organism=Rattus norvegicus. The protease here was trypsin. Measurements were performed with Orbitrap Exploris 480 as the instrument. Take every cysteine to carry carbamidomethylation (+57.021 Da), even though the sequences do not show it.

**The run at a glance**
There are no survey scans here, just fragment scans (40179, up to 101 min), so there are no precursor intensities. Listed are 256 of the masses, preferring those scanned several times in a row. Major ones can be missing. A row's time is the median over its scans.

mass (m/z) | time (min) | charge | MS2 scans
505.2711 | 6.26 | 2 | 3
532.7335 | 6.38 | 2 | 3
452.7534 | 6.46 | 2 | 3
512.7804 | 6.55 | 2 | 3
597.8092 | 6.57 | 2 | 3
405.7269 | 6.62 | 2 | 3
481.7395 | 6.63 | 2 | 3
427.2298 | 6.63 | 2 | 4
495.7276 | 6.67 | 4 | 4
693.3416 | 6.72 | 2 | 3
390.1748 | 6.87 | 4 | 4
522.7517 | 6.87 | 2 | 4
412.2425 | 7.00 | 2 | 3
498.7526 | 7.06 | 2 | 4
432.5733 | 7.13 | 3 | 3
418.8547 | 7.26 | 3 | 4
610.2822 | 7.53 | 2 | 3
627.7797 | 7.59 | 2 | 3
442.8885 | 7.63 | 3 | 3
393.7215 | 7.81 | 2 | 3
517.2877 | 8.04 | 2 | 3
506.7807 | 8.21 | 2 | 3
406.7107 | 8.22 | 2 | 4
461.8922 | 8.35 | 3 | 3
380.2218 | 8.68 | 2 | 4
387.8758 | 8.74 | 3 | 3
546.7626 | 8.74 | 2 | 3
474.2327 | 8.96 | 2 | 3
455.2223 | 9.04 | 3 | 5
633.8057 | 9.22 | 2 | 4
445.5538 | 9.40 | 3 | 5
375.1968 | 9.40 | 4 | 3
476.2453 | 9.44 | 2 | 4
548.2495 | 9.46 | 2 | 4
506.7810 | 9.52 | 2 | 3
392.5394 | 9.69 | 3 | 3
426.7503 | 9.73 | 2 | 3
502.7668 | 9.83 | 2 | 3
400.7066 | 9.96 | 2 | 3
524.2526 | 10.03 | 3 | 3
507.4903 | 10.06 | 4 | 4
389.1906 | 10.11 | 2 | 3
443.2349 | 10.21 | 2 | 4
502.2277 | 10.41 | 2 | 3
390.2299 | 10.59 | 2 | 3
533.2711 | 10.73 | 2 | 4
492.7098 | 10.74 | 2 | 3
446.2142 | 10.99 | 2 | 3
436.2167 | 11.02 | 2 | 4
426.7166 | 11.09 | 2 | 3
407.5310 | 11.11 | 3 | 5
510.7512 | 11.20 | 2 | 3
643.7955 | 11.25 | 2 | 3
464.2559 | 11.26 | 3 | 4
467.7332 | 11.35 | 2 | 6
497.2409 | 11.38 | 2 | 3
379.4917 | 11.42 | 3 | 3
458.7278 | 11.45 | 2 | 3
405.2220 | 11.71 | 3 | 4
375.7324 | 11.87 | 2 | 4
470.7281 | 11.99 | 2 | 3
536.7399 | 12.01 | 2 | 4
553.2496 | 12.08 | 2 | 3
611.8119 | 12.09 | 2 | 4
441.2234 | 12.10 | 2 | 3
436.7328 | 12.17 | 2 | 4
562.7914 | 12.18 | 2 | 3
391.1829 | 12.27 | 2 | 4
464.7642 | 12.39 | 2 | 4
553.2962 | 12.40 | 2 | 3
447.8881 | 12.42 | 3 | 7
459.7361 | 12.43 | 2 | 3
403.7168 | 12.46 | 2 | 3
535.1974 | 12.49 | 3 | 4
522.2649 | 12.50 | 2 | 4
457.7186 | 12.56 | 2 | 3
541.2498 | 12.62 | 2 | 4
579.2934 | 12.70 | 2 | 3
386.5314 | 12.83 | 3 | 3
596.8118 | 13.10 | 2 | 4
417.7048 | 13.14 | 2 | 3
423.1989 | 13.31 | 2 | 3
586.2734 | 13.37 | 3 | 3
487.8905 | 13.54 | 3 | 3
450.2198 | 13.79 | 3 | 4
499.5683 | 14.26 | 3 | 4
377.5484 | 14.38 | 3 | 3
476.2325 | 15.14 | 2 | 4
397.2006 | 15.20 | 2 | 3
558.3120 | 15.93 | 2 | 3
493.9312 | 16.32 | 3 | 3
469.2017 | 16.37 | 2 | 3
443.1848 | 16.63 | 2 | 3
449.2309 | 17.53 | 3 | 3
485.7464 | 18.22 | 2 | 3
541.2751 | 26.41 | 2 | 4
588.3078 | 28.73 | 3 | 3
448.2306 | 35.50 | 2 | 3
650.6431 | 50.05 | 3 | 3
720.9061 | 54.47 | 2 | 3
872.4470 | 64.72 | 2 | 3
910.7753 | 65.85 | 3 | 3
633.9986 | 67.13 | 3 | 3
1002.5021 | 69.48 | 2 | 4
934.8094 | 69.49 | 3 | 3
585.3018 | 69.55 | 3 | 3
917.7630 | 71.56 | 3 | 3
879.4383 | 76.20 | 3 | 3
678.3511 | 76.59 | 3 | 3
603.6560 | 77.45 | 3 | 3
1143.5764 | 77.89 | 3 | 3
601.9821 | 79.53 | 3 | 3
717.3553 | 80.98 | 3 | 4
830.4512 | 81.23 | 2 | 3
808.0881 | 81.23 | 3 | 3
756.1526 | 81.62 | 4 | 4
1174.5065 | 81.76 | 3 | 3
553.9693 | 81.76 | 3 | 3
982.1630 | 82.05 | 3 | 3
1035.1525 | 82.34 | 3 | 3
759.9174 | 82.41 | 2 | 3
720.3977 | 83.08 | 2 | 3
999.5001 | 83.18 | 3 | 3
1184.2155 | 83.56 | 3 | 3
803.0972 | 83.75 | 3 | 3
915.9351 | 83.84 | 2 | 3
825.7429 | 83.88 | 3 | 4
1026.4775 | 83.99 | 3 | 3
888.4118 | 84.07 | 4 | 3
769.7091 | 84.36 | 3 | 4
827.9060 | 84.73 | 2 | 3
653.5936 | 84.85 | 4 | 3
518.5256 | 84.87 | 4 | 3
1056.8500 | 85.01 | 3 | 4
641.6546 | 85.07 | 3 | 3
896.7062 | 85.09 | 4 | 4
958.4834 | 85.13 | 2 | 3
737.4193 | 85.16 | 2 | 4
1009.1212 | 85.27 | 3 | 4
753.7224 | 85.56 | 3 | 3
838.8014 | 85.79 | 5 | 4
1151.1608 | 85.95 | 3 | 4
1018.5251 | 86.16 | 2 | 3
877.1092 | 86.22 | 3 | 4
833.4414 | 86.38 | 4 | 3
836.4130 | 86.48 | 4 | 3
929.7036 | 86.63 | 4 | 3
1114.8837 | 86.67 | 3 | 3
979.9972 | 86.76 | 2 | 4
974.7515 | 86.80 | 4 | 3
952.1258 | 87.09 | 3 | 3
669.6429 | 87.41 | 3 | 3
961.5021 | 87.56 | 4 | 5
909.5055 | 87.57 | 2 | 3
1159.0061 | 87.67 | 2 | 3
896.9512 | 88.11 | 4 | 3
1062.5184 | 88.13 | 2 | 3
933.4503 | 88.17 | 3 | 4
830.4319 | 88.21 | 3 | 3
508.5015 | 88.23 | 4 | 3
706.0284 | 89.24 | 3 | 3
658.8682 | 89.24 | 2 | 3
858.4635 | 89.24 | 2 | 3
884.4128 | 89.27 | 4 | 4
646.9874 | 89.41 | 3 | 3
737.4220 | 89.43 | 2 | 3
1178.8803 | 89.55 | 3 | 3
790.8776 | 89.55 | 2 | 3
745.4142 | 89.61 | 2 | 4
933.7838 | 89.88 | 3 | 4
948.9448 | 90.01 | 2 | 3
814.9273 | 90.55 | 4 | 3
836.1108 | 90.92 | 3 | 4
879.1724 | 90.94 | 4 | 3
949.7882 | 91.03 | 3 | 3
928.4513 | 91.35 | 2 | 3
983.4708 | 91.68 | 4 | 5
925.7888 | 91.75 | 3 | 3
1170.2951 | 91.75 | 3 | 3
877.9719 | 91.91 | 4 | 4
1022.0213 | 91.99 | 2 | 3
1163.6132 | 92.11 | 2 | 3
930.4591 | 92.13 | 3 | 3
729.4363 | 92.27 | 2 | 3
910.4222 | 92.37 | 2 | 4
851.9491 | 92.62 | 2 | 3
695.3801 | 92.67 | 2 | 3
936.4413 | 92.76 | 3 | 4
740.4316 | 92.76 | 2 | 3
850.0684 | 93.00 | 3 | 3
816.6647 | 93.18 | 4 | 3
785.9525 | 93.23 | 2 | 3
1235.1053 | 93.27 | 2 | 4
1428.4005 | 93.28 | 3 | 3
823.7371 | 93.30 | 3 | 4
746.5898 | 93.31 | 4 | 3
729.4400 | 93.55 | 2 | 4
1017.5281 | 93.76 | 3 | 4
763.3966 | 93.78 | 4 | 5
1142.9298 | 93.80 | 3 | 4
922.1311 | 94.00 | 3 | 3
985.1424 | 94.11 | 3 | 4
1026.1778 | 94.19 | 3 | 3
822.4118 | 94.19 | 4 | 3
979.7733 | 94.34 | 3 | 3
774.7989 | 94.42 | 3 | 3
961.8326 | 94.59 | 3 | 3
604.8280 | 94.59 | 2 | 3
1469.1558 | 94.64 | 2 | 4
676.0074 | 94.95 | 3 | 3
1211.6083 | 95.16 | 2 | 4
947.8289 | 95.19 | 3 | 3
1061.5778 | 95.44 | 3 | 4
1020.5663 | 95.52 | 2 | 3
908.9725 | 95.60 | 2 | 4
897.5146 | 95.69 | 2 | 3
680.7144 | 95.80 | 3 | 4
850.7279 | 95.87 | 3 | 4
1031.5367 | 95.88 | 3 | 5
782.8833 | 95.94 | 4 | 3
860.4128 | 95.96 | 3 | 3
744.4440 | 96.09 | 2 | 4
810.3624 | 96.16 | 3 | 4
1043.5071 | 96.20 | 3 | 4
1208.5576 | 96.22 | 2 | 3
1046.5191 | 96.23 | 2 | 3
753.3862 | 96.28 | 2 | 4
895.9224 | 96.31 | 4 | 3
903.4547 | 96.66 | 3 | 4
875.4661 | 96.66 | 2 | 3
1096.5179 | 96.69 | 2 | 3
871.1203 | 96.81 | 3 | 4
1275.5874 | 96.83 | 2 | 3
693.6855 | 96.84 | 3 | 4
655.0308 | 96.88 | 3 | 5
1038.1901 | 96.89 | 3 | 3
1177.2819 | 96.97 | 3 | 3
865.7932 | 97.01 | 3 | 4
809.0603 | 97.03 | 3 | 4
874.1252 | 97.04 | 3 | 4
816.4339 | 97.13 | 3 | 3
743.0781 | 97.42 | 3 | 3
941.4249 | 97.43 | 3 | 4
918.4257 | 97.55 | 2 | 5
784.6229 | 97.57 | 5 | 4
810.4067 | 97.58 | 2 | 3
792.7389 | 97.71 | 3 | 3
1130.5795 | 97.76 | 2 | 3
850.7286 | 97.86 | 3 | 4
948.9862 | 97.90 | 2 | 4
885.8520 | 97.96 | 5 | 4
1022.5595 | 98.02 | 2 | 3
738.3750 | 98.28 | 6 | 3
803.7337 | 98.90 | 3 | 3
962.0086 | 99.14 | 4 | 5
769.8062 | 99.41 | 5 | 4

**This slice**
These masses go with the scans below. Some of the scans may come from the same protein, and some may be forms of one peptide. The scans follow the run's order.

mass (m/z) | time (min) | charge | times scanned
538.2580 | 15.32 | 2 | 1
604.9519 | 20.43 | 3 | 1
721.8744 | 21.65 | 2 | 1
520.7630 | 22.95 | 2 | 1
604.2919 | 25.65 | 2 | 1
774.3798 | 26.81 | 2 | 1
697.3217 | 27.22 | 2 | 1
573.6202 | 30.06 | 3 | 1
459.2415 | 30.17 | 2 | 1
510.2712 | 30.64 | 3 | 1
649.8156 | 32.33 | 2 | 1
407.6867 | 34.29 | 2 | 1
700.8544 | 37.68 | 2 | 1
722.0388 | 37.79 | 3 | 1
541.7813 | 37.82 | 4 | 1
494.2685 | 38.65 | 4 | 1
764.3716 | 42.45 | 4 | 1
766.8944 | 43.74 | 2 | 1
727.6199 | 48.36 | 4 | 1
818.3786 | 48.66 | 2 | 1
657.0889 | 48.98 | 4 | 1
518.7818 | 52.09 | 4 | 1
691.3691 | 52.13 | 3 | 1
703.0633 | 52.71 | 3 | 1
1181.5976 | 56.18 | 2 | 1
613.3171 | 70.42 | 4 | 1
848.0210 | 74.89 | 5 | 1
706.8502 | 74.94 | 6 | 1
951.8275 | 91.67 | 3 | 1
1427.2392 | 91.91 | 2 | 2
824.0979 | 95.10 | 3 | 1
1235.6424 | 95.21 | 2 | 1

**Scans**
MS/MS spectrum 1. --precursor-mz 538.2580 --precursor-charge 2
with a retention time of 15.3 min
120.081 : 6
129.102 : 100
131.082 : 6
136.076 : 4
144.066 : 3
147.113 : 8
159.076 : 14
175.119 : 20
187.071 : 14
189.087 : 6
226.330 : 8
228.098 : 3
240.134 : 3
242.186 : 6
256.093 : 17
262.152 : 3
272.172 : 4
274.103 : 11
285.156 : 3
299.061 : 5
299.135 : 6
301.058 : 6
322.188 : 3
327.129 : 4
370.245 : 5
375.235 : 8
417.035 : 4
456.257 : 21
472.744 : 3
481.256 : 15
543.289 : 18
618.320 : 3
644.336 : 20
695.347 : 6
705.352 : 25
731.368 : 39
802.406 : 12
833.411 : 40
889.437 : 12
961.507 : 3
Shortlist:
1. ADSASTSPSPR - 90%
Protein: G protein-regulated inducer of neurite outgrowth 1 (Gprin1, A0A8I6AJM0)
Annotation: a2 at 159.076 | y1 at 175.119 | b2 at 187.071 | internal ST at 189.087 | b3-H2O at 256.093 | y2 at 272.172 | b3 at 274.103 | b4-H2O at 327.129 | y4 at 456.257 | y5 at 543.289 | y6 at 644.336 | y7 at 731.368 | y8 at 802.406 | y9 at 889.437
Looks chimeric with: IKQSQDLSR (2+, m/z 537.80): b2 at 242.186 | y2 at 262.152 | b3 at 370.245 | y3 at 375.235 | y5 at 618.320 | y6 at 705.352 | y7 at 833.411 | y8 at 961.507

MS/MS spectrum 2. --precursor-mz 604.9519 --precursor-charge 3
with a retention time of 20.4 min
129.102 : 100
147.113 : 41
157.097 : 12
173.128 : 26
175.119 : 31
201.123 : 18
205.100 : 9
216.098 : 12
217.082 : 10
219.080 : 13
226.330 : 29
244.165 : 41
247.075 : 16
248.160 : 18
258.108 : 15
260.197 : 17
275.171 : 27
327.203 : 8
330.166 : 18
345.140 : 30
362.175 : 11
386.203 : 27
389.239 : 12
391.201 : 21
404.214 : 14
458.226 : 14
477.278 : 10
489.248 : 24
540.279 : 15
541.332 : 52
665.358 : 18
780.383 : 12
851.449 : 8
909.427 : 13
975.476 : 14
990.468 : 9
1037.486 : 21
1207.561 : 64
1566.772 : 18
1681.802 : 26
Shortlist:
1. MDSNSLKQEDSTSSRK - 99%
Protein: G protein-regulated inducer of neurite outgrowth 1 (Gprin1, A0A8I6AJM0)
Annotation: y1-H2O at 129.102 | y1 at 147.113 | a2 at 219.080 | b2 at 247.075 | internal KQE at 386.203 | y4 at 477.278 | y6 at 665.358 | y7 at 780.383 | y8 at 909.427 | y9 at 1037.486 | y14 at 1566.772 | y15 at 1681.802

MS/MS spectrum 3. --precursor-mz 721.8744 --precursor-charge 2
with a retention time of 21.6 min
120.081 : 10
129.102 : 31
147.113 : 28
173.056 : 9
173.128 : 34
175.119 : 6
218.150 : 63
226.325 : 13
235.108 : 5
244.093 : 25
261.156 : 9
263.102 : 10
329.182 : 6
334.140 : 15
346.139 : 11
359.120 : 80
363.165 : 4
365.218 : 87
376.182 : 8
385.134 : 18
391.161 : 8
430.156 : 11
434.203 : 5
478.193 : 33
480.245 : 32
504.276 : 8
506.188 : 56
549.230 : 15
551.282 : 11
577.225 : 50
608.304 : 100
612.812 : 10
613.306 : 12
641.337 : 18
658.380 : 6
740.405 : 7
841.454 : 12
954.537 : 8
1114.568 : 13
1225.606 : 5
Shortlist:
1. NEGFHQLLKDNK - 90%
Protein: Histone H2A (H2al3, A0ABK0LCY8)
Annotation: imm. F at 120.081 | y1-H2O at 129.102 | y1 at 147.113 | b2 at 244.093 | y2 at 261.156 | y3 at 376.182 | y4 at 504.276

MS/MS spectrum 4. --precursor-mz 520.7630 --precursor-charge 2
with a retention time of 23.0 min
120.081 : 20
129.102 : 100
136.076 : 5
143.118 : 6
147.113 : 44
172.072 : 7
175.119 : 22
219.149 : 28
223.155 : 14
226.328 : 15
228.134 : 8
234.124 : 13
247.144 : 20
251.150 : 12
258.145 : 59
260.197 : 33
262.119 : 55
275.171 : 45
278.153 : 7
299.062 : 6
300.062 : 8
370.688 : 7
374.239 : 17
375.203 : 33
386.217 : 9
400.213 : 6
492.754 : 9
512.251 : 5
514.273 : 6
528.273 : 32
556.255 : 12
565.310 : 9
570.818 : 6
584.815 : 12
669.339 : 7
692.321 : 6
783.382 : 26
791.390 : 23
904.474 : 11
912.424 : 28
Shortlist:
1. KENLMYSR - 99%
Protein: G protein-regulated inducer of neurite outgrowth 1 (Gprin1, A0A8I6AJM0)
Annotation: imm. Y at 136.076 | y1 at 175.119 | b2 at 258.145 | precursor-NH3^2 at 512.251 | y4 at 556.255 | y5 at 669.339 | y6 at 783.382 | y7 at 912.424

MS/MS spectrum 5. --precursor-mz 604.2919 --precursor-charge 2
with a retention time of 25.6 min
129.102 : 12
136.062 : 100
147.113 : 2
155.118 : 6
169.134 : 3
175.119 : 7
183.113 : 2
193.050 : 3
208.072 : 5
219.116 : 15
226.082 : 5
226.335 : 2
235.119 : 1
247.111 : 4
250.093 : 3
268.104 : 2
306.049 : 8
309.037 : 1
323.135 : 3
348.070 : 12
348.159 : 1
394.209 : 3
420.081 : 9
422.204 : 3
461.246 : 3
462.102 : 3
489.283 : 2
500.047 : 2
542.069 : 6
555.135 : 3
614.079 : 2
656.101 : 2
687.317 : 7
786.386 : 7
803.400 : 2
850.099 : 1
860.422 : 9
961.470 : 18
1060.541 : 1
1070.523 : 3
Shortlist:
1. M(ox)VTGDNINTAR - 85%
Annotation: y1 at 175.119 | b2-CH4SO at 183.113 | a2 at 219.116 | b2 at 247.111 | b3 at 348.159 | y8-NH3^2 at 422.204 | y4 at 461.246 | y7 at 803.400 | y8 at 860.422 | y9 at 961.470 | y10 at 1060.541

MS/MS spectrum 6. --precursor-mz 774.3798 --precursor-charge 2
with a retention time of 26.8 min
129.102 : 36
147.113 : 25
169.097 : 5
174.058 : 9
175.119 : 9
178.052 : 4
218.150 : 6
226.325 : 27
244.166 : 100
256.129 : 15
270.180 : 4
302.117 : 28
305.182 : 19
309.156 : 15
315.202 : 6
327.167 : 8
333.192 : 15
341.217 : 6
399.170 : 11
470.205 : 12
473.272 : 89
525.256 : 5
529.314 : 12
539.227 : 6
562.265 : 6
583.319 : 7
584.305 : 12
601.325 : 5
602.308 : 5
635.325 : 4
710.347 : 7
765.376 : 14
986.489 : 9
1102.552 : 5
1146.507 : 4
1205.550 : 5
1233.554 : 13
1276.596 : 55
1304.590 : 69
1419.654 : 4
Shortlist:
1. GASETGVRVECSAPK - 99%
Protein: G protein-regulated inducer of neurite outgrowth 1 (Gprin1, A0A8I6AJM0)
Annotation: y1-H2O at 129.102 | y1 at 147.113 | y2 at 244.166 | internal SAP at 256.129 | y3 at 315.202 | y5 at 562.265 | y11^2 at 602.308 | y13^2 at 710.347 | precursor-H2O^2 at 765.376 | b10 at 986.489 | b11 at 1146.507 | a12 at 1205.550 | b12 at 1233.554 | a13 at 1276.596 | b13 at 1304.590

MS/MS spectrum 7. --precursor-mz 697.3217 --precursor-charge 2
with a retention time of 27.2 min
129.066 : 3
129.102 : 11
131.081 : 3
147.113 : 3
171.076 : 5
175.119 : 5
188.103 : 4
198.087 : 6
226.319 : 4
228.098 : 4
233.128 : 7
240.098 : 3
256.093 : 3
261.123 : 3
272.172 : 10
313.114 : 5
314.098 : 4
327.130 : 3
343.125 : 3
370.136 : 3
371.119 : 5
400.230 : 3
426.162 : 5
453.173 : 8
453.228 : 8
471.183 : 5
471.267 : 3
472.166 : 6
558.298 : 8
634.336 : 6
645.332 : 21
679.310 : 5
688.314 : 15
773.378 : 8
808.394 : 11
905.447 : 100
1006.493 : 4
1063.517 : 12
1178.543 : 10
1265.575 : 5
Shortlist:
1. QSDGTPYSSAQPR - 99%
Protein: G protein-regulated inducer of neurite outgrowth 1 (Gprin1, A0A8I6AJM0)
Annotation: y1 at 175.119 | a2 at 188.103 | b2-H2O at 198.087 | internal PY-CO at 233.128 | internal PY at 261.123 | y2 at 272.172 | b3-H2O at 313.114 | b3-NH3 at 314.098 | b4-H2O at 370.136 | b4-NH3 at 371.119 | y3 at 400.230 | y8^2 at 453.228 | b5-H2O at 471.183 | y4 at 471.267 | b5-NH3 at 472.166 | y5 at 558.298 | y6 at 645.332 | precursor-H2O^2 at 688.314 | y7 at 808.394 | y8 at 905.447 | y9 at 1006.493 | y10 at 1063.517 | y11 at 1178.543 | y12 at 1265.575

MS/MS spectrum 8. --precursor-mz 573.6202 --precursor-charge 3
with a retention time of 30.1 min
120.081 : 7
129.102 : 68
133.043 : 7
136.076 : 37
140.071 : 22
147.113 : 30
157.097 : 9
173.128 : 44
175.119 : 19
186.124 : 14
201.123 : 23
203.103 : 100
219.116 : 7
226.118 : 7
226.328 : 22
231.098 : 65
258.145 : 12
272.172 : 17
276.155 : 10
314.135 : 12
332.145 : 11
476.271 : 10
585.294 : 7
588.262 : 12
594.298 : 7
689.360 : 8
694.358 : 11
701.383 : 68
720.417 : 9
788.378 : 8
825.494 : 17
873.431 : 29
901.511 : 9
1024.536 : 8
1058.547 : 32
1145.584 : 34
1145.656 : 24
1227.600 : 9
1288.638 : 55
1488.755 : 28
Shortlist:
1. TETVTEGKGDPQSLEK - 99%
Protein: G protein-regulated inducer of neurite outgrowth 1 (Gprin1, A0A8I6AJM0)
Annotation: y1-H2O at 129.102 | y1 at 147.113 | internal TV-CO at 173.128 | internal GK at 186.124 | internal TV at 201.123 | a2 at 203.103 | internal PQ at 226.118 | b2 at 231.098 | y2-H2O at 258.145 | y2 at 276.155 | b3-H2O at 314.135 | b3 at 332.145 | y4 at 476.271 | y11-H2O^2 at 585.294 | y11^2 at 594.298 | y13^2 at 694.358 | y6 at 701.383 | y8 at 873.431 | y10 at 1058.547 | y12 at 1288.638 | y14 at 1488.755

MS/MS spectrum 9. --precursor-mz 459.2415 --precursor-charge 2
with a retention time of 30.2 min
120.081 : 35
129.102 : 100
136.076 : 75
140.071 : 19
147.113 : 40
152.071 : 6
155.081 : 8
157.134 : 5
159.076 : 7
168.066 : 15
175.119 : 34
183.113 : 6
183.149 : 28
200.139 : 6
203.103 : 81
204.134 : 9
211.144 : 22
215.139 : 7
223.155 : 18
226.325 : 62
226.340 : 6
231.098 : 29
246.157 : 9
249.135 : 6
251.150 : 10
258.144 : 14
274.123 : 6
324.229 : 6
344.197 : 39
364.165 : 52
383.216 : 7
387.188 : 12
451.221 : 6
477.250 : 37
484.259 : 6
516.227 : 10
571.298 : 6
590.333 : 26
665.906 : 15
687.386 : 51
Shortlist:
1. TEPLICGK - 99%
Protein: G protein-regulated inducer of neurite outgrowth 1 (Gprin1, A0A8I6AJM0)
Annotation: y1-H2O at 129.102 | y1 at 147.113 | a2 at 203.103 | y2 at 204.134 | b2 at 231.098 | internal PLI at 324.229 | y6^2 at 344.197 | y3 at 364.165 | y4 at 477.250 | internal PLIC at 484.259 | y5 at 590.333 | y6 at 687.386

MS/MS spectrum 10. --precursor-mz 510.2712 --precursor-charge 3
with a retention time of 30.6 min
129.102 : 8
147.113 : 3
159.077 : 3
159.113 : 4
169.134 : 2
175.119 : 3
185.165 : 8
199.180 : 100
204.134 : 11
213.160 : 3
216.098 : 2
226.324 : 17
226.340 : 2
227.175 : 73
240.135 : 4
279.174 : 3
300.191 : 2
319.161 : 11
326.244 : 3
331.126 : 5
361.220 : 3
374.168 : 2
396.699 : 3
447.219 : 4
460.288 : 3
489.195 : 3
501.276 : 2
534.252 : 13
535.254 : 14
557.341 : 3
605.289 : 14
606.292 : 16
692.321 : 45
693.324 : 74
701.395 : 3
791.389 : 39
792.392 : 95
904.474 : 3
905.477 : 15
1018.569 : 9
Shortlist:
1. KEPVSTGESGPVSVR - 90%
Protein: G protein-regulated inducer of neurite outgrowth 1 (Gprin1, A0A8I6AJM0)
Annotation: y1 at 175.119 | b2-H2O at 240.135 | y5^2 at 279.174 | y3 at 361.220 | y4 at 460.288 | y5 at 557.341 | y7 at 701.395

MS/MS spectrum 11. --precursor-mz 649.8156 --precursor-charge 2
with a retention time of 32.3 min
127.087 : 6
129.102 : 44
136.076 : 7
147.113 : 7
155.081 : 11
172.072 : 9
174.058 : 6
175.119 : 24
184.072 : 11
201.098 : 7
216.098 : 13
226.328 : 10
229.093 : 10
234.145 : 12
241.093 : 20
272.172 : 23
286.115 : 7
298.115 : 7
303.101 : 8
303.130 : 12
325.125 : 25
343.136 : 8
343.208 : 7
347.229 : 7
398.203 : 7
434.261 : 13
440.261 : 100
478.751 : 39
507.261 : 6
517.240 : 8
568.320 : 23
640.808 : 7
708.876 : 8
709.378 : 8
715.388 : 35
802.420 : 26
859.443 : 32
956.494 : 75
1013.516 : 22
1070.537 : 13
Shortlist:
1. GGGGGGPGSFQPAPR - 99%
Protein: a variant or close relative of Transcriptional regulator protein Pur-beta (Purb, Q68A21)
Annotation: internal GP-CO at 127.087 | internal GP at 155.081 | b3 at 172.072 | y1 at 175.119 | a4 at 201.098 | b4 at 229.093 | y2 at 272.172 | b5 at 286.115 | b6-H2O at 325.125 | b6 at 343.136 | y3 at 343.208 | y4 at 440.261 | y9^2 at 478.751 | y10^2 at 507.261 | internal PGSFQ at 517.240 | y5 at 568.320 | precursor-H2O^2 at 640.808 | y6 at 715.388 | y7 at 802.420 | y8 at 859.443 | y9 at 956.494 | y10 at 1013.516 | y11 at 1070.537

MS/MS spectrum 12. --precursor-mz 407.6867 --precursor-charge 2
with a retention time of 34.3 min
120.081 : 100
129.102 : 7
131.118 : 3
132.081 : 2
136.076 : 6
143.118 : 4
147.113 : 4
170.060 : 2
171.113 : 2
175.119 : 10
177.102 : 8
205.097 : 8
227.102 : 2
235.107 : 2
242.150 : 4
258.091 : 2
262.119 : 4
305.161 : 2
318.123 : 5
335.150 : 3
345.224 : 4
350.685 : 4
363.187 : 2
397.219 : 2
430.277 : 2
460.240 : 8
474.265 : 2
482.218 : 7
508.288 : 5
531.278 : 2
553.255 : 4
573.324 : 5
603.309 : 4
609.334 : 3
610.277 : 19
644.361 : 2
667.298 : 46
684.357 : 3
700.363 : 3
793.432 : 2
Shortlist:
1. FGGAFCR - 99%
Protein: Transcriptional regulator protein Pur-beta (Purb, Q68A21)
Annotation: imm. F at 120.081 | y1 at 175.119 | a2 at 177.102 | b2 at 205.097 | b3 at 262.119 | y2-NH3 at 318.123 | y2 at 335.150 | y3 at 482.218 | y4 at 553.255 | y5 at 610.277 | y6 at 667.298

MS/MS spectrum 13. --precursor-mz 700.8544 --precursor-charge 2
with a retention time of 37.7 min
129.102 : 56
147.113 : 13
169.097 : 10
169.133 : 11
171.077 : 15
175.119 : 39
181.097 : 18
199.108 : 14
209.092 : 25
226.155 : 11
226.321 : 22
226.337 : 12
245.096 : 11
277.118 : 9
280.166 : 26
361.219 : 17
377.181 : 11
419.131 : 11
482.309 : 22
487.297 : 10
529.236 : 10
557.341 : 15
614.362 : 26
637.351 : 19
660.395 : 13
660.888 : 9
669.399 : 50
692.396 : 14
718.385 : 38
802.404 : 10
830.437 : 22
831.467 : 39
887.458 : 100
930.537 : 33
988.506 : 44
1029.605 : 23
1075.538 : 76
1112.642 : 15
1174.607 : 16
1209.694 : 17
Compared with scan 10, the neutral mass is about 128.10 Da lighter. Shared peaks include that scan's y1, y3 and y5.
Shortlist:
1. EPVSTGESGPVSVR - 99%
Protein: G protein-regulated inducer of neurite outgrowth 1 (Gprin1, A0A8I6AJM0)
Annotation: y1 at 175.119 | a2 at 199.108 | b2-H2O at 209.092 | y3 at 361.219 | y5 at 557.341 | y6 at 614.362 | y8 at 830.437 | y9 at 887.458 | y10 at 988.506 | y11 at 1075.538 | y12 at 1174.607
Looks chimeric with: KPM(ox)VVLGSSALQR (2+, m/z 701.40): b2 at 226.155 | y4 at 487.297 | y7 at 718.385 | y8 at 831.467 | y9 at 930.537 | y10 at 1029.605

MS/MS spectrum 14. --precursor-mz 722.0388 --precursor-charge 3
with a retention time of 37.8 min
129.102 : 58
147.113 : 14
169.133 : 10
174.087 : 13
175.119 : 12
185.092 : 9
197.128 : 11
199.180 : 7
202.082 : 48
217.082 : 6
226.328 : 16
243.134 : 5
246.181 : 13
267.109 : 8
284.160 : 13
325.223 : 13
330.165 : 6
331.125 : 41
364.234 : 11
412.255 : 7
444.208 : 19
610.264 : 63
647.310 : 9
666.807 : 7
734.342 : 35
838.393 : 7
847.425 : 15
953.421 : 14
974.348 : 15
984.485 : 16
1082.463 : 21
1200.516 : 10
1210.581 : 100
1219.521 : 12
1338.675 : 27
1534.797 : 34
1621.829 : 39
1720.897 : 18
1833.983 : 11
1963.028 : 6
Shortlist:
1. NSELVSPVKPEHLSSGQAER - 99%
Protein: G protein-regulated inducer of neurite outgrowth 1 (Gprin1, A0A8I6AJM0)
Annotation: internal PV-CO at 169.133 | a2 at 174.087 | y1 at 175.119 | internal SP at 185.092 | internal PV at 197.128 | b2 at 202.082 | internal SE at 217.082 | internal EL at 243.134 | internal EH at 267.109 | internal VSP at 284.160 | internal PVK at 325.223 | internal SEL at 330.165 | b3 at 331.125 | internal SPVK at 412.255 | b4 at 444.208 | y6 at 647.310 | y7 at 734.342 | y8 at 847.425 | y9 at 984.485 | y11 at 1210.581 | y12 at 1338.675 | y14 at 1534.797 | y15 at 1621.829 | y16 at 1720.897 | y17 at 1833.983 | y18 at 1963.028

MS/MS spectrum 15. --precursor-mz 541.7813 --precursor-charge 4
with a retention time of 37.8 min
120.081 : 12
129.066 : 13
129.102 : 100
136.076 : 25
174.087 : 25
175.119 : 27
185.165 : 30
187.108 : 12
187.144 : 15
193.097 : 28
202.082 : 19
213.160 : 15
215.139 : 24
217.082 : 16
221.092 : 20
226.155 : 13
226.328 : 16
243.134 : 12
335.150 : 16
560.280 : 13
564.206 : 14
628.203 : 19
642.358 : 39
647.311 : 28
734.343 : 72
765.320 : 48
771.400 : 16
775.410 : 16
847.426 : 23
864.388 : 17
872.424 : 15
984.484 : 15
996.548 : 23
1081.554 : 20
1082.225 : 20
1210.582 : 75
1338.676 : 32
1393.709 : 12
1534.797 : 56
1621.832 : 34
The same neutral mass as scan 14, at another charge and at about the same time. The peaks in common include that scan's y6, y7, y8, y9, y11, y12, y14 and y15.
Shortlist:
1. NSELVSPVKPEHLSSGQAER - 99%
Protein: G protein-regulated inducer of neurite outgrowth 1 (Gprin1, A0A8I6AJM0)
Annotation: a2 at 174.087 | y1 at 175.119 | internal LV-CO at 185.165 | internal VS at 187.108 | b2 at 202.082 | internal LV at 213.160 | internal EL-CO at 215.139 | internal SE at 217.082 | internal KP at 226.155 | internal EL at 243.134 | y5 at 560.280 | y6 at 647.311 | y7 at 734.343 | y8 at 847.426 | y9 at 984.484 | y11 at 1210.582 | y12 at 1338.676 | y14 at 1534.797 | y15 at 1621.832

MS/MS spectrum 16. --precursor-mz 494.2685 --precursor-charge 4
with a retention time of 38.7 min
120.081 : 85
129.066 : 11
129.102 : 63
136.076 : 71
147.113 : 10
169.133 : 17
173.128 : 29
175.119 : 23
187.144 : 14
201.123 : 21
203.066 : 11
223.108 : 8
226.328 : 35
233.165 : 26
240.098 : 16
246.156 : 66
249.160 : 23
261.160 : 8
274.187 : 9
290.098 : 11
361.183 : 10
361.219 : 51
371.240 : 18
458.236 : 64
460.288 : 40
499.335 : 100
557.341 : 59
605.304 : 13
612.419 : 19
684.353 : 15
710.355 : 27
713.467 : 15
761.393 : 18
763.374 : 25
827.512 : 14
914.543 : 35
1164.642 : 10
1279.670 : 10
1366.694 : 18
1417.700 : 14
Compared with scan 10, this peptide measures about 445.25 Da heavier. The peaks in common include scan 10's y1, y3, y4 and y5.
Shortlist:
1. FLGKKEPVSTGESGPVSVR - 90%
Protein: G protein-regulated inducer of neurite outgrowth 1 (Gprin1, A0A8I6AJM0)
Annotation: imm. F at 120.081 | y1 at 175.119 | a2 at 233.165 | b2 at 261.160 | y2 at 274.187 | y3 at 361.219 | y4 at 460.288 | y5 at 557.341
Looks chimeric with: QQEGFKGTFPDAR (3+, m/z 494.25): y2 at 246.156 | y3 at 361.183 | y4 at 458.236 | y5 at 605.304 | y7 at 763.374

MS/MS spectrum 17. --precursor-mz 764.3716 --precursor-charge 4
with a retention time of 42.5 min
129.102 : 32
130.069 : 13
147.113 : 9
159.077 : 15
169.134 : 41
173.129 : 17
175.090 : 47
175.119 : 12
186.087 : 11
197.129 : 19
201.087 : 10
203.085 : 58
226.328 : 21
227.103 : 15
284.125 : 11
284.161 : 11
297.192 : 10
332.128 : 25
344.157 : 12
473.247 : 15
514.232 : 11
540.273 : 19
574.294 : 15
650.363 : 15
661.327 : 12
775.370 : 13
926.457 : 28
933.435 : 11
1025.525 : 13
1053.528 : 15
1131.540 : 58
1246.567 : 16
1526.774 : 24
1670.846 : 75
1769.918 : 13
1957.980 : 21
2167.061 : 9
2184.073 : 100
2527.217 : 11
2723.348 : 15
Shortlist:
1. MAEPVSAGQPEGMVPAKKDPTSANSTGPSGR - 99%
Protein: G protein-regulated inducer of neurite outgrowth 1 (Gprin1, A0A8I6AJM0)
Annotation: internal SA at 159.077 | internal PV-CO at 169.134 | a2 at 175.090 | y1 at 175.119 | internal GQ at 186.087 | internal PV at 197.129 | internal AE at 201.087 | b2 at 203.085 | internal EP at 227.103 | internal PEG at 284.125 | internal PVS at 284.161 | internal PAK at 297.192 | b3 at 332.128 | internal SAGQ at 344.157 | y5 at 473.247 | internal PEGMV at 514.232 | y6 at 574.294 | y7 at 661.327 | y8 at 775.370 | y10 at 933.435 | y12 at 1131.540 | y13 at 1246.567 | y17 at 1670.846 | y18 at 1769.918 | y20 at 1957.980 | y22-NH3 at 2167.061 | y22 at 2184.073 | y26 at 2527.217 | y28 at 2723.348

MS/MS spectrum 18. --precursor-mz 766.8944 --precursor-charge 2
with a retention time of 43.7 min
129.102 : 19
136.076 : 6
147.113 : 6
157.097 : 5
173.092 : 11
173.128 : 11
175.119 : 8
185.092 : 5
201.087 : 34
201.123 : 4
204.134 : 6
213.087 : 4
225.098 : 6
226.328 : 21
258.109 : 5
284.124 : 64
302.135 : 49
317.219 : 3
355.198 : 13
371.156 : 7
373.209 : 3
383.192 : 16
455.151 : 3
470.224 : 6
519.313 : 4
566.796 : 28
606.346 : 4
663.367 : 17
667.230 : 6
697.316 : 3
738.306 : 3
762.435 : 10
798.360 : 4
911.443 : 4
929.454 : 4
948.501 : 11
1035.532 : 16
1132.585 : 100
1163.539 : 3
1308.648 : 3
Shortlist:
1. AETVPSGEVGSTTLGK - 99%
Protein: G protein-regulated inducer of neurite outgrowth 1 (Gprin1, A0A8I6AJM0)
Annotation: y1-H2O at 129.102 | y1 at 147.113 | internal VG at 157.097 | a2 at 173.092 | internal TV-CO at 173.128 | internal PS at 185.092 | b2 at 201.087 | internal TV at 201.123 | y2 at 204.134 | b3-H2O at 284.124 | b3 at 302.135 | y3 at 317.219 | internal PSGE at 371.156 | y8-NH3^2 at 373.209 | b4-H2O at 383.192 | internal PSGEV at 470.224 | y5 at 519.313 | y12^2 at 566.796 | y6 at 606.346 | y7 at 663.367 | y8 at 762.435 | y10 at 948.501 | y11 at 1035.532 | y12 at 1132.585

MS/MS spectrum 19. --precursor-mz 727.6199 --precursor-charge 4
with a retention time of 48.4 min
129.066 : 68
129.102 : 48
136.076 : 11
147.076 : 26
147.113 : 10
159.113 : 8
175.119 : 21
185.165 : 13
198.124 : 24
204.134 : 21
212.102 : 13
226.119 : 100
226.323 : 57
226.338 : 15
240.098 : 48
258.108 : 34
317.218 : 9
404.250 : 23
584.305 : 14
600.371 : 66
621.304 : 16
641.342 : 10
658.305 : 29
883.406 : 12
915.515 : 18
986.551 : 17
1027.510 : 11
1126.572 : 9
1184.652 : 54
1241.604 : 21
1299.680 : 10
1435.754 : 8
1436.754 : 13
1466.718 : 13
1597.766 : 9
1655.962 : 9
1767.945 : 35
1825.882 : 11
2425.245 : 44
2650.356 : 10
Shortlist:
1. EQPQPSEKTDPSGKVDPTASVEPVSLGK - 90%
Protein: G protein-regulated inducer of neurite outgrowth 1 (Gprin1, A0A8I6AJM0)
Annotation: y1-H2O at 129.102 | y1 at 147.113 | y3^2 at 159.113 | internal QP-CO at 198.124 | y2 at 204.134 | internal QP at 226.119 | b2-H2O at 240.098 | b2 at 258.108 | y3 at 317.218 | y4 at 404.250 | internal PSGKVD at 584.305 | y6 at 600.371 | y13-H2O^2 at 641.342 | internal PSEKTD at 658.305 | y9 at 915.515 | y10 at 986.551 | y12 at 1184.652 | y13 at 1299.680 | y18 at 1767.945 | y24 at 2425.245 | y26 at 2650.356

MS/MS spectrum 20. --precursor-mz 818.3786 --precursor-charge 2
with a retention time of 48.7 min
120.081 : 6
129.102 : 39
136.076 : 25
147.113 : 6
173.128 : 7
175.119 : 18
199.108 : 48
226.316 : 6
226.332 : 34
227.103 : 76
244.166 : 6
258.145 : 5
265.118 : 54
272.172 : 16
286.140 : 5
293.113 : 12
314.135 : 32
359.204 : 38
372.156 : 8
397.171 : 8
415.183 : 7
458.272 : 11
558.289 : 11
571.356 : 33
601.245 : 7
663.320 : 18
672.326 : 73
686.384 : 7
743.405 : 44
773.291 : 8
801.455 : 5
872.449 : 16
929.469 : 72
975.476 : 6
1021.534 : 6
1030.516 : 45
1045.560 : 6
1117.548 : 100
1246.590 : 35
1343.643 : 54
Shortlist:
1. EYPESTGEGDLVSPR - 99%
Protein: G protein-regulated inducer of neurite outgrowth 1 (Gprin1, A0A8I6AJM0)
Annotation: imm. Y at 136.076 | y1 at 175.119 | internal PE-CO at 199.108 | internal PE at 227.103 | a2 at 265.118 | y2 at 272.172 | internal GDL at 286.140 | b2 at 293.113 | internal PES at 314.135 | y3 at 359.204 | b3-H2O at 372.156 | internal PEST at 415.183 | y4 at 458.272 | y5 at 571.356 | internal PESTGE at 601.245 | y13-H2O^2 at 663.320 | y13^2 at 672.326 | y6 at 686.384 | y7 at 743.405 | y8 at 872.449 | y9 at 929.469 | y10 at 1030.516 | y11 at 1117.548 | y12 at 1246.590 | y13 at 1343.643

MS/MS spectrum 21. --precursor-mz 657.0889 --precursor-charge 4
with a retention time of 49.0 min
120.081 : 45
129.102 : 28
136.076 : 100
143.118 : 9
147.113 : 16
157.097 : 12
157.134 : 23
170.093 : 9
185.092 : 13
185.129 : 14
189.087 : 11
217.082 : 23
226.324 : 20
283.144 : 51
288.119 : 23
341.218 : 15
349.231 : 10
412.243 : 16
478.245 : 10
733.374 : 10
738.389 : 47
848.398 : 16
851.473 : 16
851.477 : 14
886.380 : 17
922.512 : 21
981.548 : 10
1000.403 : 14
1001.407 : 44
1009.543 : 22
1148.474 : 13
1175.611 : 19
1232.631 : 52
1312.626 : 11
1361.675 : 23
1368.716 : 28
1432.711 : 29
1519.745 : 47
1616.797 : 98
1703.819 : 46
Shortlist:
1. AADRLPNLASPSAEGPPRPCPGAAPR - 90%
Protein: Target of myb1 homolog (Chicken) (Tom1, Q5XI21)
Annotation: internal SP-CO at 157.097 | internal LA-CO at 157.134 | internal SP at 185.092 | internal LA at 185.129 | internal SAE at 288.119 | y14^3 at 478.245 | b7 at 738.389 | b8 at 851.473 | b9 at 922.512 | a10 at 981.548 | b10 at 1009.543 | y11 at 1175.611 | y12 at 1232.631 | y13 at 1361.675 | y14 at 1432.711 | y15 at 1519.745 | y16 at 1616.797 | y17 at 1703.819

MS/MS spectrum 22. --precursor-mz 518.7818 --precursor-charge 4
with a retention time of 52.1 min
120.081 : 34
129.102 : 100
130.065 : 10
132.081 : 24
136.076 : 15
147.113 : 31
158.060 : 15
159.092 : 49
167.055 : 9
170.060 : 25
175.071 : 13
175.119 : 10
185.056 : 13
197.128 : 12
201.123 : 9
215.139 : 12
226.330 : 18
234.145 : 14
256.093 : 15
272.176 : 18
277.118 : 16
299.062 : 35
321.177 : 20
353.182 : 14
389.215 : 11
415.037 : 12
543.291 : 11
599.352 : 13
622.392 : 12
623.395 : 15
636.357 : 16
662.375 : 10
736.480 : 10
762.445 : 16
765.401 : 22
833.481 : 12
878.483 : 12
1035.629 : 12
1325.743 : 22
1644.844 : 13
Shortlist:
1. WLKDGKELSHLETTISSK - 90%
Protein: Tyrosine-protein phosphatase non-receptor type substrate 1 (Sirpa, P97710)
Annotation: y1-H2O at 129.102 | y1 at 147.113 | imm. W at 159.092 | y2 at 234.145 | a2 at 272.176 | y3 at 321.177 | b4 at 543.291 | y6 at 636.357 | y7 at 765.401 | y8 at 878.483 | y15 at 1644.844

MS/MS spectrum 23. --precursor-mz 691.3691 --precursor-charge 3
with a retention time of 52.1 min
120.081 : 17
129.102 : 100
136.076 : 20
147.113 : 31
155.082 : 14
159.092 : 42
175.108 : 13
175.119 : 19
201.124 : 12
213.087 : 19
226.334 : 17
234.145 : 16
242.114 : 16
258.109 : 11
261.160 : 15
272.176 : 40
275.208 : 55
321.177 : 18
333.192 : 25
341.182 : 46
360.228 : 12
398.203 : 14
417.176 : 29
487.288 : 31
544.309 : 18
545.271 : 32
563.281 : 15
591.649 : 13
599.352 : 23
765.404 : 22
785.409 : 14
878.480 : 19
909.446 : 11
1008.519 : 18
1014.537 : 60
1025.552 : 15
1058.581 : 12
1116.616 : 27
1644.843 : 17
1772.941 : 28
The same neutral mass as scan 22, at another charge and at about the same time. Recurring here: that scan's y1, y2, y3, y7, y8 and y15.
Shortlist:
1. WLKDGKELSHLETTISSK - 90%
Protein: Tyrosine-protein phosphatase non-receptor type substrate 1 (Sirpa, P97710)
Annotation: y1-H2O at 129.102 | y1 at 147.113 | imm. W at 159.092 | y2 at 234.145 | a2 at 272.176 | y3 at 321.177 | y16^3 at 591.649 | y7 at 765.404 | y8 at 878.480 | y15 at 1644.843 | y16 at 1772.941

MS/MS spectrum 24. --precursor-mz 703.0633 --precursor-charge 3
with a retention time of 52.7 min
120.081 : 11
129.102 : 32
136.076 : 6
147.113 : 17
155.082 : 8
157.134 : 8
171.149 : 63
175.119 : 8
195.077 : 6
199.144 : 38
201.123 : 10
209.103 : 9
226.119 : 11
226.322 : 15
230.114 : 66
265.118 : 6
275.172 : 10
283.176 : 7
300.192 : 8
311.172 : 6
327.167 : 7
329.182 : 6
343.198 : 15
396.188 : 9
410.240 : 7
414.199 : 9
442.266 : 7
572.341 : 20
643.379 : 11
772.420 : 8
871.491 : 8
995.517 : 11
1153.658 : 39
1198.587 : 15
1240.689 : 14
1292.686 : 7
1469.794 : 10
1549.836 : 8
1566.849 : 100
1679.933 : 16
Shortlist:
1. VVTQLPGATSPGKVEAPSLQK - 99%
Protein: G protein-regulated inducer of neurite outgrowth 1 (Gprin1, A0A8I6AJM0)
Annotation: y1-H2O at 129.102 | y1 at 147.113 | internal PG at 155.082 | a2 at 171.149 | b2 at 199.144 | internal VT at 201.123 | internal PGA at 226.119 | internal TQ at 230.114 | y2 at 275.172 | internal PGK at 283.176 | b3 at 300.192 | internal VTQ-H2O at 311.172 | internal PGAT at 327.167 | internal VTQ at 329.182 | internal TQL at 343.198 | b4-H2O at 410.240 | internal PGATS at 414.199 | internal VTQL at 442.266 | y5 at 572.341 | y6 at 643.379 | y7 at 772.420 | y8 at 871.491 | y11 at 1153.658 | y12 at 1240.689 | y15 at 1469.794 | y16-NH3 at 1549.836 | y16 at 1566.849 | y17 at 1679.933

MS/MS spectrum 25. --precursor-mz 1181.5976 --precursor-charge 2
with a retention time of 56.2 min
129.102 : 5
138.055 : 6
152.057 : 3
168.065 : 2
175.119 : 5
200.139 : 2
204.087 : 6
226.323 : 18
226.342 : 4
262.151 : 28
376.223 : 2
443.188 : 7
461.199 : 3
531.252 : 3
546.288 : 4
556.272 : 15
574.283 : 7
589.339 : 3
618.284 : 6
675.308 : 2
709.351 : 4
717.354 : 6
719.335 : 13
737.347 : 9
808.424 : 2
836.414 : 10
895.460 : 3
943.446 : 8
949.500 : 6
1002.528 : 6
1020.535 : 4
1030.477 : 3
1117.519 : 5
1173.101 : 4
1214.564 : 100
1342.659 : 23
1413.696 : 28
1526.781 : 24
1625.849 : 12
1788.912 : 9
Shortlist:
1. SGGGTTLYVLAKPSSPEVSGPDSR - 99%
Protein: Tyrosine-protein phosphatase non-receptor type substrate 1 (Sirpa, P97710)
Annotation: y1 at 175.119 | internal AK at 200.139 | y2 at 262.151 | internal LYV at 376.223 | b6-H2O at 443.188 | b6 at 461.199 | y5 at 531.252 | a7 at 546.288 | b7-H2O at 556.272 | b7 at 574.283 | y6 at 618.284 | a8 at 709.351 | y7 at 717.354 | b8-H2O at 719.335 | b8 at 737.347 | a9 at 808.424 | b9 at 836.414 | y9 at 943.446 | b10 at 949.500 | b11-H2O at 1002.528 | b11 at 1020.535 | y10 at 1030.477 | y11 at 1117.519 | y12 at 1214.564 | y13 at 1342.659 | y14 at 1413.696 | y15 at 1526.781 | y16 at 1625.849 | y17 at 1788.912

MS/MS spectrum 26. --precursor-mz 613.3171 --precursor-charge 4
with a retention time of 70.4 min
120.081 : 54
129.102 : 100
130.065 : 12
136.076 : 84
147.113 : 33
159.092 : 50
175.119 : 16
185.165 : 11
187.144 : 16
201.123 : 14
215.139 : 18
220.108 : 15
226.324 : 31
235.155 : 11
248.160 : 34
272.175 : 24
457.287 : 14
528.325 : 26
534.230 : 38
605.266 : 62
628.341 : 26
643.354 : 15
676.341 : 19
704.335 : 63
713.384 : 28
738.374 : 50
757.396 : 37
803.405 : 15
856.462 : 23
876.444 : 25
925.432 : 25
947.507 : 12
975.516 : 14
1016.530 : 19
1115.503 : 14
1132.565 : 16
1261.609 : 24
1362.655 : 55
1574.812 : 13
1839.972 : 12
Shortlist:
1. LKDLGADYVLTEEELRMPETK - 90%
Protein: Enoyl-[acyl-carrier-protein] reductase, mitochondrial (Mecr, Q9Z311)
Annotation: y1-H2O at 129.102 | imm. Y at 136.076 | y1 at 147.113 | y2 at 248.160 | b7 at 713.384 | y12^2 at 738.374 | b8 at 876.444 | b9 at 975.516 | y9 at 1132.565 | y10 at 1261.609 | y11 at 1362.655 | y13 at 1574.812

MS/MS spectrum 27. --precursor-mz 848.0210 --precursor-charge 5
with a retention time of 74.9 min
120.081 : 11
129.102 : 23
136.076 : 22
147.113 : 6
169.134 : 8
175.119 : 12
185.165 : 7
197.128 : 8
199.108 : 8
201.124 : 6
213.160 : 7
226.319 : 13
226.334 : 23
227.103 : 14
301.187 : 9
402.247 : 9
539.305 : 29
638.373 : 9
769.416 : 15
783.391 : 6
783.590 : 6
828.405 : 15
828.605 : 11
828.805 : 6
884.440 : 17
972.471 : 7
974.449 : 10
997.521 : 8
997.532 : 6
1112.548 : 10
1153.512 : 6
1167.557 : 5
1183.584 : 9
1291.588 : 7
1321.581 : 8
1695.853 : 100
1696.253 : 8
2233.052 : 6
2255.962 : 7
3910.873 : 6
Shortlist:
1. VPEPNNHTEYASIETGKLPRPEDTLTYADLDMVHLNR - 90%
Protein: Tyrosine-protein phosphatase non-receptor type substrate 1 (Sirpa, P97710)
Annotation: imm. Y at 136.076 | a2 at 169.134 | y1 at 175.119 | b2 at 197.128 | y3 at 402.247 | y4 at 539.305 | y5 at 638.373 | y6 at 769.416 | y7 at 884.440 | y8 at 997.521 | y9 at 1112.548 | y10 at 1183.584 | b12-H2O at 1321.581 | y34 at 3910.873

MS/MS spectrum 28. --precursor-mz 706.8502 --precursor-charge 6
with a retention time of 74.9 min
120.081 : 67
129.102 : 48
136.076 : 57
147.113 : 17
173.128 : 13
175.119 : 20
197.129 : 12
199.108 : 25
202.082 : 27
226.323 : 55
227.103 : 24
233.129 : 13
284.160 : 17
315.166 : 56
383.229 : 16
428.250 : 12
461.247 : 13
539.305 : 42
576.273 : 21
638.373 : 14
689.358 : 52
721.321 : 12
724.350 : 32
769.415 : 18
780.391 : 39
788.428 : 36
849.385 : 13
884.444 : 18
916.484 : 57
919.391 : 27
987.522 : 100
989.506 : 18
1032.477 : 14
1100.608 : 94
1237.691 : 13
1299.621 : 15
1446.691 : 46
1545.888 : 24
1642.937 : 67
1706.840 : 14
Same neutral mass as scan 27, at another charge and at about the same time. Recurring here: scan 27's b2, y1, y4, y5, y6 and y7.
Shortlist:
1. VPEPNNHTEYASIETGKLPRPEDTLTYADLDMVHLNR - 60%
Protein: Tyrosine-protein phosphatase non-receptor type substrate 1 (Sirpa, P97710), if the peptide is right
Annotation: imm. Y at 136.076 | y1 at 175.119 | b2 at 197.129 | y4 at 539.305 | y5 at 638.373 | y12^2 at 724.350 | y6 at 769.415 | y7 at 884.444

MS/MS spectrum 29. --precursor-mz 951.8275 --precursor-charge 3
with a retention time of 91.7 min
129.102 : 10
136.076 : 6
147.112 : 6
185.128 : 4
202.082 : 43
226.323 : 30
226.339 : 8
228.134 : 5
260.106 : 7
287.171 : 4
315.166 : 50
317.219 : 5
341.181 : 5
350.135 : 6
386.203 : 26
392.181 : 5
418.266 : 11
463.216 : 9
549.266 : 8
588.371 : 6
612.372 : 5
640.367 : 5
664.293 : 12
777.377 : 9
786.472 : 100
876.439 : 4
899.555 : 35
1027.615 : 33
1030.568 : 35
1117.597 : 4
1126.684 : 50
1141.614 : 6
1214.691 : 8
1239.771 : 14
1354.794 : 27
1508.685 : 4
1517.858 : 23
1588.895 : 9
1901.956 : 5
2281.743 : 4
Shortlist:
1. GGGGFGGGPGPGGLQSGQTIALPAQGLIEFR - 60%
Protein: Transcriptional regulator protein Pur-beta (Purb, Q68A21), if the peptide is right
Annotation: y9 at 1030.568 | y11 at 1214.691 | b19-H2O at 1508.685
Looks chimeric with: SNLAYDIVQLPTGLTGIK (2+, m/z 952.03): y1 at 147.112 | b2 at 202.082 | b3 at 315.166 | y3 at 317.219 | b4 at 386.203 | y4 at 418.266 | b5 at 549.266 | y6 at 588.371 | b6 at 664.293 | b7 at 777.377 | y8 at 786.472 | y9 at 899.555 | y10 at 1027.615 | y11 at 1126.684 | y12 at 1239.771 | y13 at 1354.794 | y14 at 1517.858 | y15 at 1588.895

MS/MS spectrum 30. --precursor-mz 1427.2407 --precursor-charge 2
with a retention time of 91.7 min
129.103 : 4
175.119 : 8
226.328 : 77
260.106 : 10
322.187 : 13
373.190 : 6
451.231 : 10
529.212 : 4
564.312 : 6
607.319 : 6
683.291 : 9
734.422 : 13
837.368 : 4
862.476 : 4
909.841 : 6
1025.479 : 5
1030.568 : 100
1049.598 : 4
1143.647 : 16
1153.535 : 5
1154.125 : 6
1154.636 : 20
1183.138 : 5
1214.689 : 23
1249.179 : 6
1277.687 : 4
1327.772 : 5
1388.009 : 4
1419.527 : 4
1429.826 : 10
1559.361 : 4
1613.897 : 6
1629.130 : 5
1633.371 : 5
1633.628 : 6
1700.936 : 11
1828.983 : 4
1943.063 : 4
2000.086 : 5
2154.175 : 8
Shortlist:
1. GGGGFGGGPGPGGLQSGQTIALPAQGLIEFR - 90%
Protein: Transcriptional regulator protein Pur-beta (Purb, Q68A21)
Annotation: y1 at 175.119 | y2 at 322.187 | y3 at 451.231 | b8-H2O at 529.212 | y4 at 564.312 | b10-H2O at 683.291 | y6 at 734.422 | b12-H2O at 837.368 | y7 at 862.476 | b14 at 1025.479 | y9 at 1030.568 | y10 at 1143.647 | b15 at 1153.535 | y23^2 at 1154.125 | y11 at 1214.689 | y12 at 1327.772 | y15 at 1613.897 | y16 at 1700.936 | y17 at 1828.983

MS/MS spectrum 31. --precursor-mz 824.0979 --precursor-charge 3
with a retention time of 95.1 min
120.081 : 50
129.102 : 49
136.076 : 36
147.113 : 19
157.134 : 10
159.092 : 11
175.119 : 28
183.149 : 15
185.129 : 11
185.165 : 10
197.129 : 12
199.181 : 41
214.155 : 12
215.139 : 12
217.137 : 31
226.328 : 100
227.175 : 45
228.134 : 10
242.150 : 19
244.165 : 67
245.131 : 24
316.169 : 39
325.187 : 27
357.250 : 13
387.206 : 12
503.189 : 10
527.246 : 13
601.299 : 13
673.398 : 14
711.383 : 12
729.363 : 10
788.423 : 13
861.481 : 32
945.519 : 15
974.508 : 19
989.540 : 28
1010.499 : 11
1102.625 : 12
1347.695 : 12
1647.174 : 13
Shortlist:
1. MLAAPINPSDINMIQGNYGLLPK - 99%
Protein: Enoyl-[acyl-carrier-protein] reductase, mitochondrial (Mecr, Q9Z311)
Annotation: y1-H2O at 129.102 | imm. Y at 136.076 | y1 at 147.113 | internal LA-CO at 157.134 | internal LA at 185.129 | internal LL-CO at 199.181 | internal IQ-CO at 214.155 | a2 at 217.137 | internal LL at 227.175 | internal IN at 228.134 | internal IQ at 242.150 | y2 at 244.165 | b2 at 245.131 | b3 at 316.169 | internal PIN at 325.187 | y3 at 357.250 | b4 at 387.206 | internal PSDIN at 527.246 | y6-NH3 at 673.398 | b7 at 711.383 | y8 at 861.481 | y9 at 989.540 | b10 at 1010.499 | y10 at 1102.625

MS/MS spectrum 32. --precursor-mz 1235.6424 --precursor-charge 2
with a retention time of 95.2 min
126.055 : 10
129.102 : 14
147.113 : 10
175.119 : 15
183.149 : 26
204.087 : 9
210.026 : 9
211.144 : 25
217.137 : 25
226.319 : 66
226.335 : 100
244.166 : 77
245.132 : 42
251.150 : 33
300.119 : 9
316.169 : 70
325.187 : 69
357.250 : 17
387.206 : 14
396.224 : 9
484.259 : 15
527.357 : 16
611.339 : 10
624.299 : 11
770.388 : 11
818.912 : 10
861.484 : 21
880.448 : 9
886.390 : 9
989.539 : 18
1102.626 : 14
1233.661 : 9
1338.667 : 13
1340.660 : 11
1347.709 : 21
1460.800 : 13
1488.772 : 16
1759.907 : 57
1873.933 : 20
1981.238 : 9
Same neutral mass as scan 31, at another charge and at about the same time. The peaks in common include that scan's b3, b4, y1, y2, y3, y8, y9 and y10.
Shortlist:
1. MLAAPINPSDINMIQGNYGLLPK - 99%
Protein: Enoyl-[acyl-carrier-protein] reductase, mitochondrial (Mecr, Q9Z311)
Annotation: y1-H2O at 129.102 | y1 at 147.113 | internal PI-CO at 183.149 | internal PI at 211.144 | a2 at 217.137 | y2 at 244.166 | b2 at 245.132 | internal PSD at 300.119 | b3 at 316.169 | internal PIN at 325.187 | y3 at 357.250 | b4 at 387.206 | internal APIN at 396.224 | b5 at 484.259 | y5 at 527.357 | internal PINPSD at 624.299 | y8 at 861.484 | y16^2 at 880.448 | y9 at 989.539 | y10 at 1102.626 | y11 at 1233.661 | y12 at 1347.709 | y13 at 1460.800 | y16 at 1759.907 | y17 at 1873.933

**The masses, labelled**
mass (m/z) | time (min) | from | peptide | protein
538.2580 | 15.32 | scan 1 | ADSASTSPSPR | Gprin1
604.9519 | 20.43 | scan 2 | MDSNSLKQEDSTSSRK | Gprin1
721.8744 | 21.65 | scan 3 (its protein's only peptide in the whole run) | NEGFHQLLKDNK | H2al3 (rests on one peptide)
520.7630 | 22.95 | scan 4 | KENLMYSR | Gprin1
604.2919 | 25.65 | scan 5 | M(ox)VTGDNINTAR | -
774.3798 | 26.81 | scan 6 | GASETGVRVECSAPK | Gprin1
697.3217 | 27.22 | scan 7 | QSDGTPYSSAQPR | Gprin1
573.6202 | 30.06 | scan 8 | TETVTEGKGDPQSLEK | Gprin1
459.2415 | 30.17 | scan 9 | TEPLICGK | Gprin1
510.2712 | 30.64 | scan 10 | KEPVSTGESGPVSVR | Gprin1
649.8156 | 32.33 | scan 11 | GGGGGGPGSFQPAPR | a variant or close relative of Purb
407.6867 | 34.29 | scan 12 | FGGAFCR | Purb
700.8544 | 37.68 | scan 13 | EPVSTGESGPVSVR | Gprin1
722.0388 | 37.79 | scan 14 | NSELVSPVKPEHLSSGQAER | Gprin1
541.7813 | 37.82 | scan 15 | NSELVSPVKPEHLSSGQAER | Gprin1
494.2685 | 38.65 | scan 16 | FLGKKEPVSTGESGPVSVR | Gprin1
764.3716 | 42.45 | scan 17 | MAEPVSAGQPEGMVPAKKDPTSANSTGPSGR | Gprin1
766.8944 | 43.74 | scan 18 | AETVPSGEVGSTTLGK | Gprin1
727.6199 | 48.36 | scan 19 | EQPQPSEKTDPSGKVDPTASVEPVSLGK | Gprin1
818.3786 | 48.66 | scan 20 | EYPESTGEGDLVSPR | Gprin1
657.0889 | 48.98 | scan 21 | AADRLPNLASPSAEGPPRPCPGAAPR | Tom1
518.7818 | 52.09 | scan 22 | WLKDGKELSHLETTISSK | Sirpa
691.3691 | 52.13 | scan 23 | WLKDGKELSHLETTISSK | Sirpa
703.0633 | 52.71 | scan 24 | VVTQLPGATSPGKVEAPSLQK | Gprin1
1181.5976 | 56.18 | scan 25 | SGGGTTLYVLAKPSSPEVSGPDSR | Sirpa
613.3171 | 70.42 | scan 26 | LKDLGADYVLTEEELRMPETK | Mecr
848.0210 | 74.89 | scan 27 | VPEPNNHTEYASIETGKLPRPEDTLTYADLDMVHLNR | Sirpa
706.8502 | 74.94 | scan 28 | VPEPNNHTEYASIETGKLPRPEDTLTYADLDMVHLNR (uncertain) | Sirpa, if the peptide is right
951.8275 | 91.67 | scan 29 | GGGGFGGGPGPGGLQSGQTIALPAQGLIEFR (uncertain) | Purb, if the peptide is right
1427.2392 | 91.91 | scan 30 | GGGGFGGGPGPGGLQSGQTIALPAQGLIEFR | Purb
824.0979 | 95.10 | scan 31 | MLAAPINPSDINMIQGNYGLLPK | Mecr
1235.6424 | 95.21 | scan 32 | MLAAPINPSDINMIQGNYGLLPK | Mecr

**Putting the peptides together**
- Scans 1, 2, 4, 6, 7, 8, 9, 10, 13, 14, 15, 16, 17, 18, 19, 20 and 24: 16 peptides of G protein-regulated inducer of neurite outgrowth 1 (Gprin1, A0A8I6AJM0). These scans cover residues 100-115, 132-154, 200-207, 209-223, 293-342, 350-369, 438-453, 478-493, 549-608 and 632-644 of its 914 residues.
- Scans 11, 12 and 30: 3 peptides of Transcriptional regulator protein Pur-beta (Purb, Q68A21) or of its close relatives. Scan 29 may belong here too.
- Scans 22, 23, 25 and 27: 3 peptides of Tyrosine-protein phosphatase non-receptor type substrate 1 (Sirpa, P97710). These scans cover residues 138-161, 186-203 and 451-487 of its 509 residues. Scan 28 may belong here too.
- Scans 26, 31 and 32: 2 peptides of Enoyl-[acyl-carrier-protein] reductase, mitochondrial (Mecr, Q9Z311). These scans cover residues 77-99 and 228-248 of its 373 residues.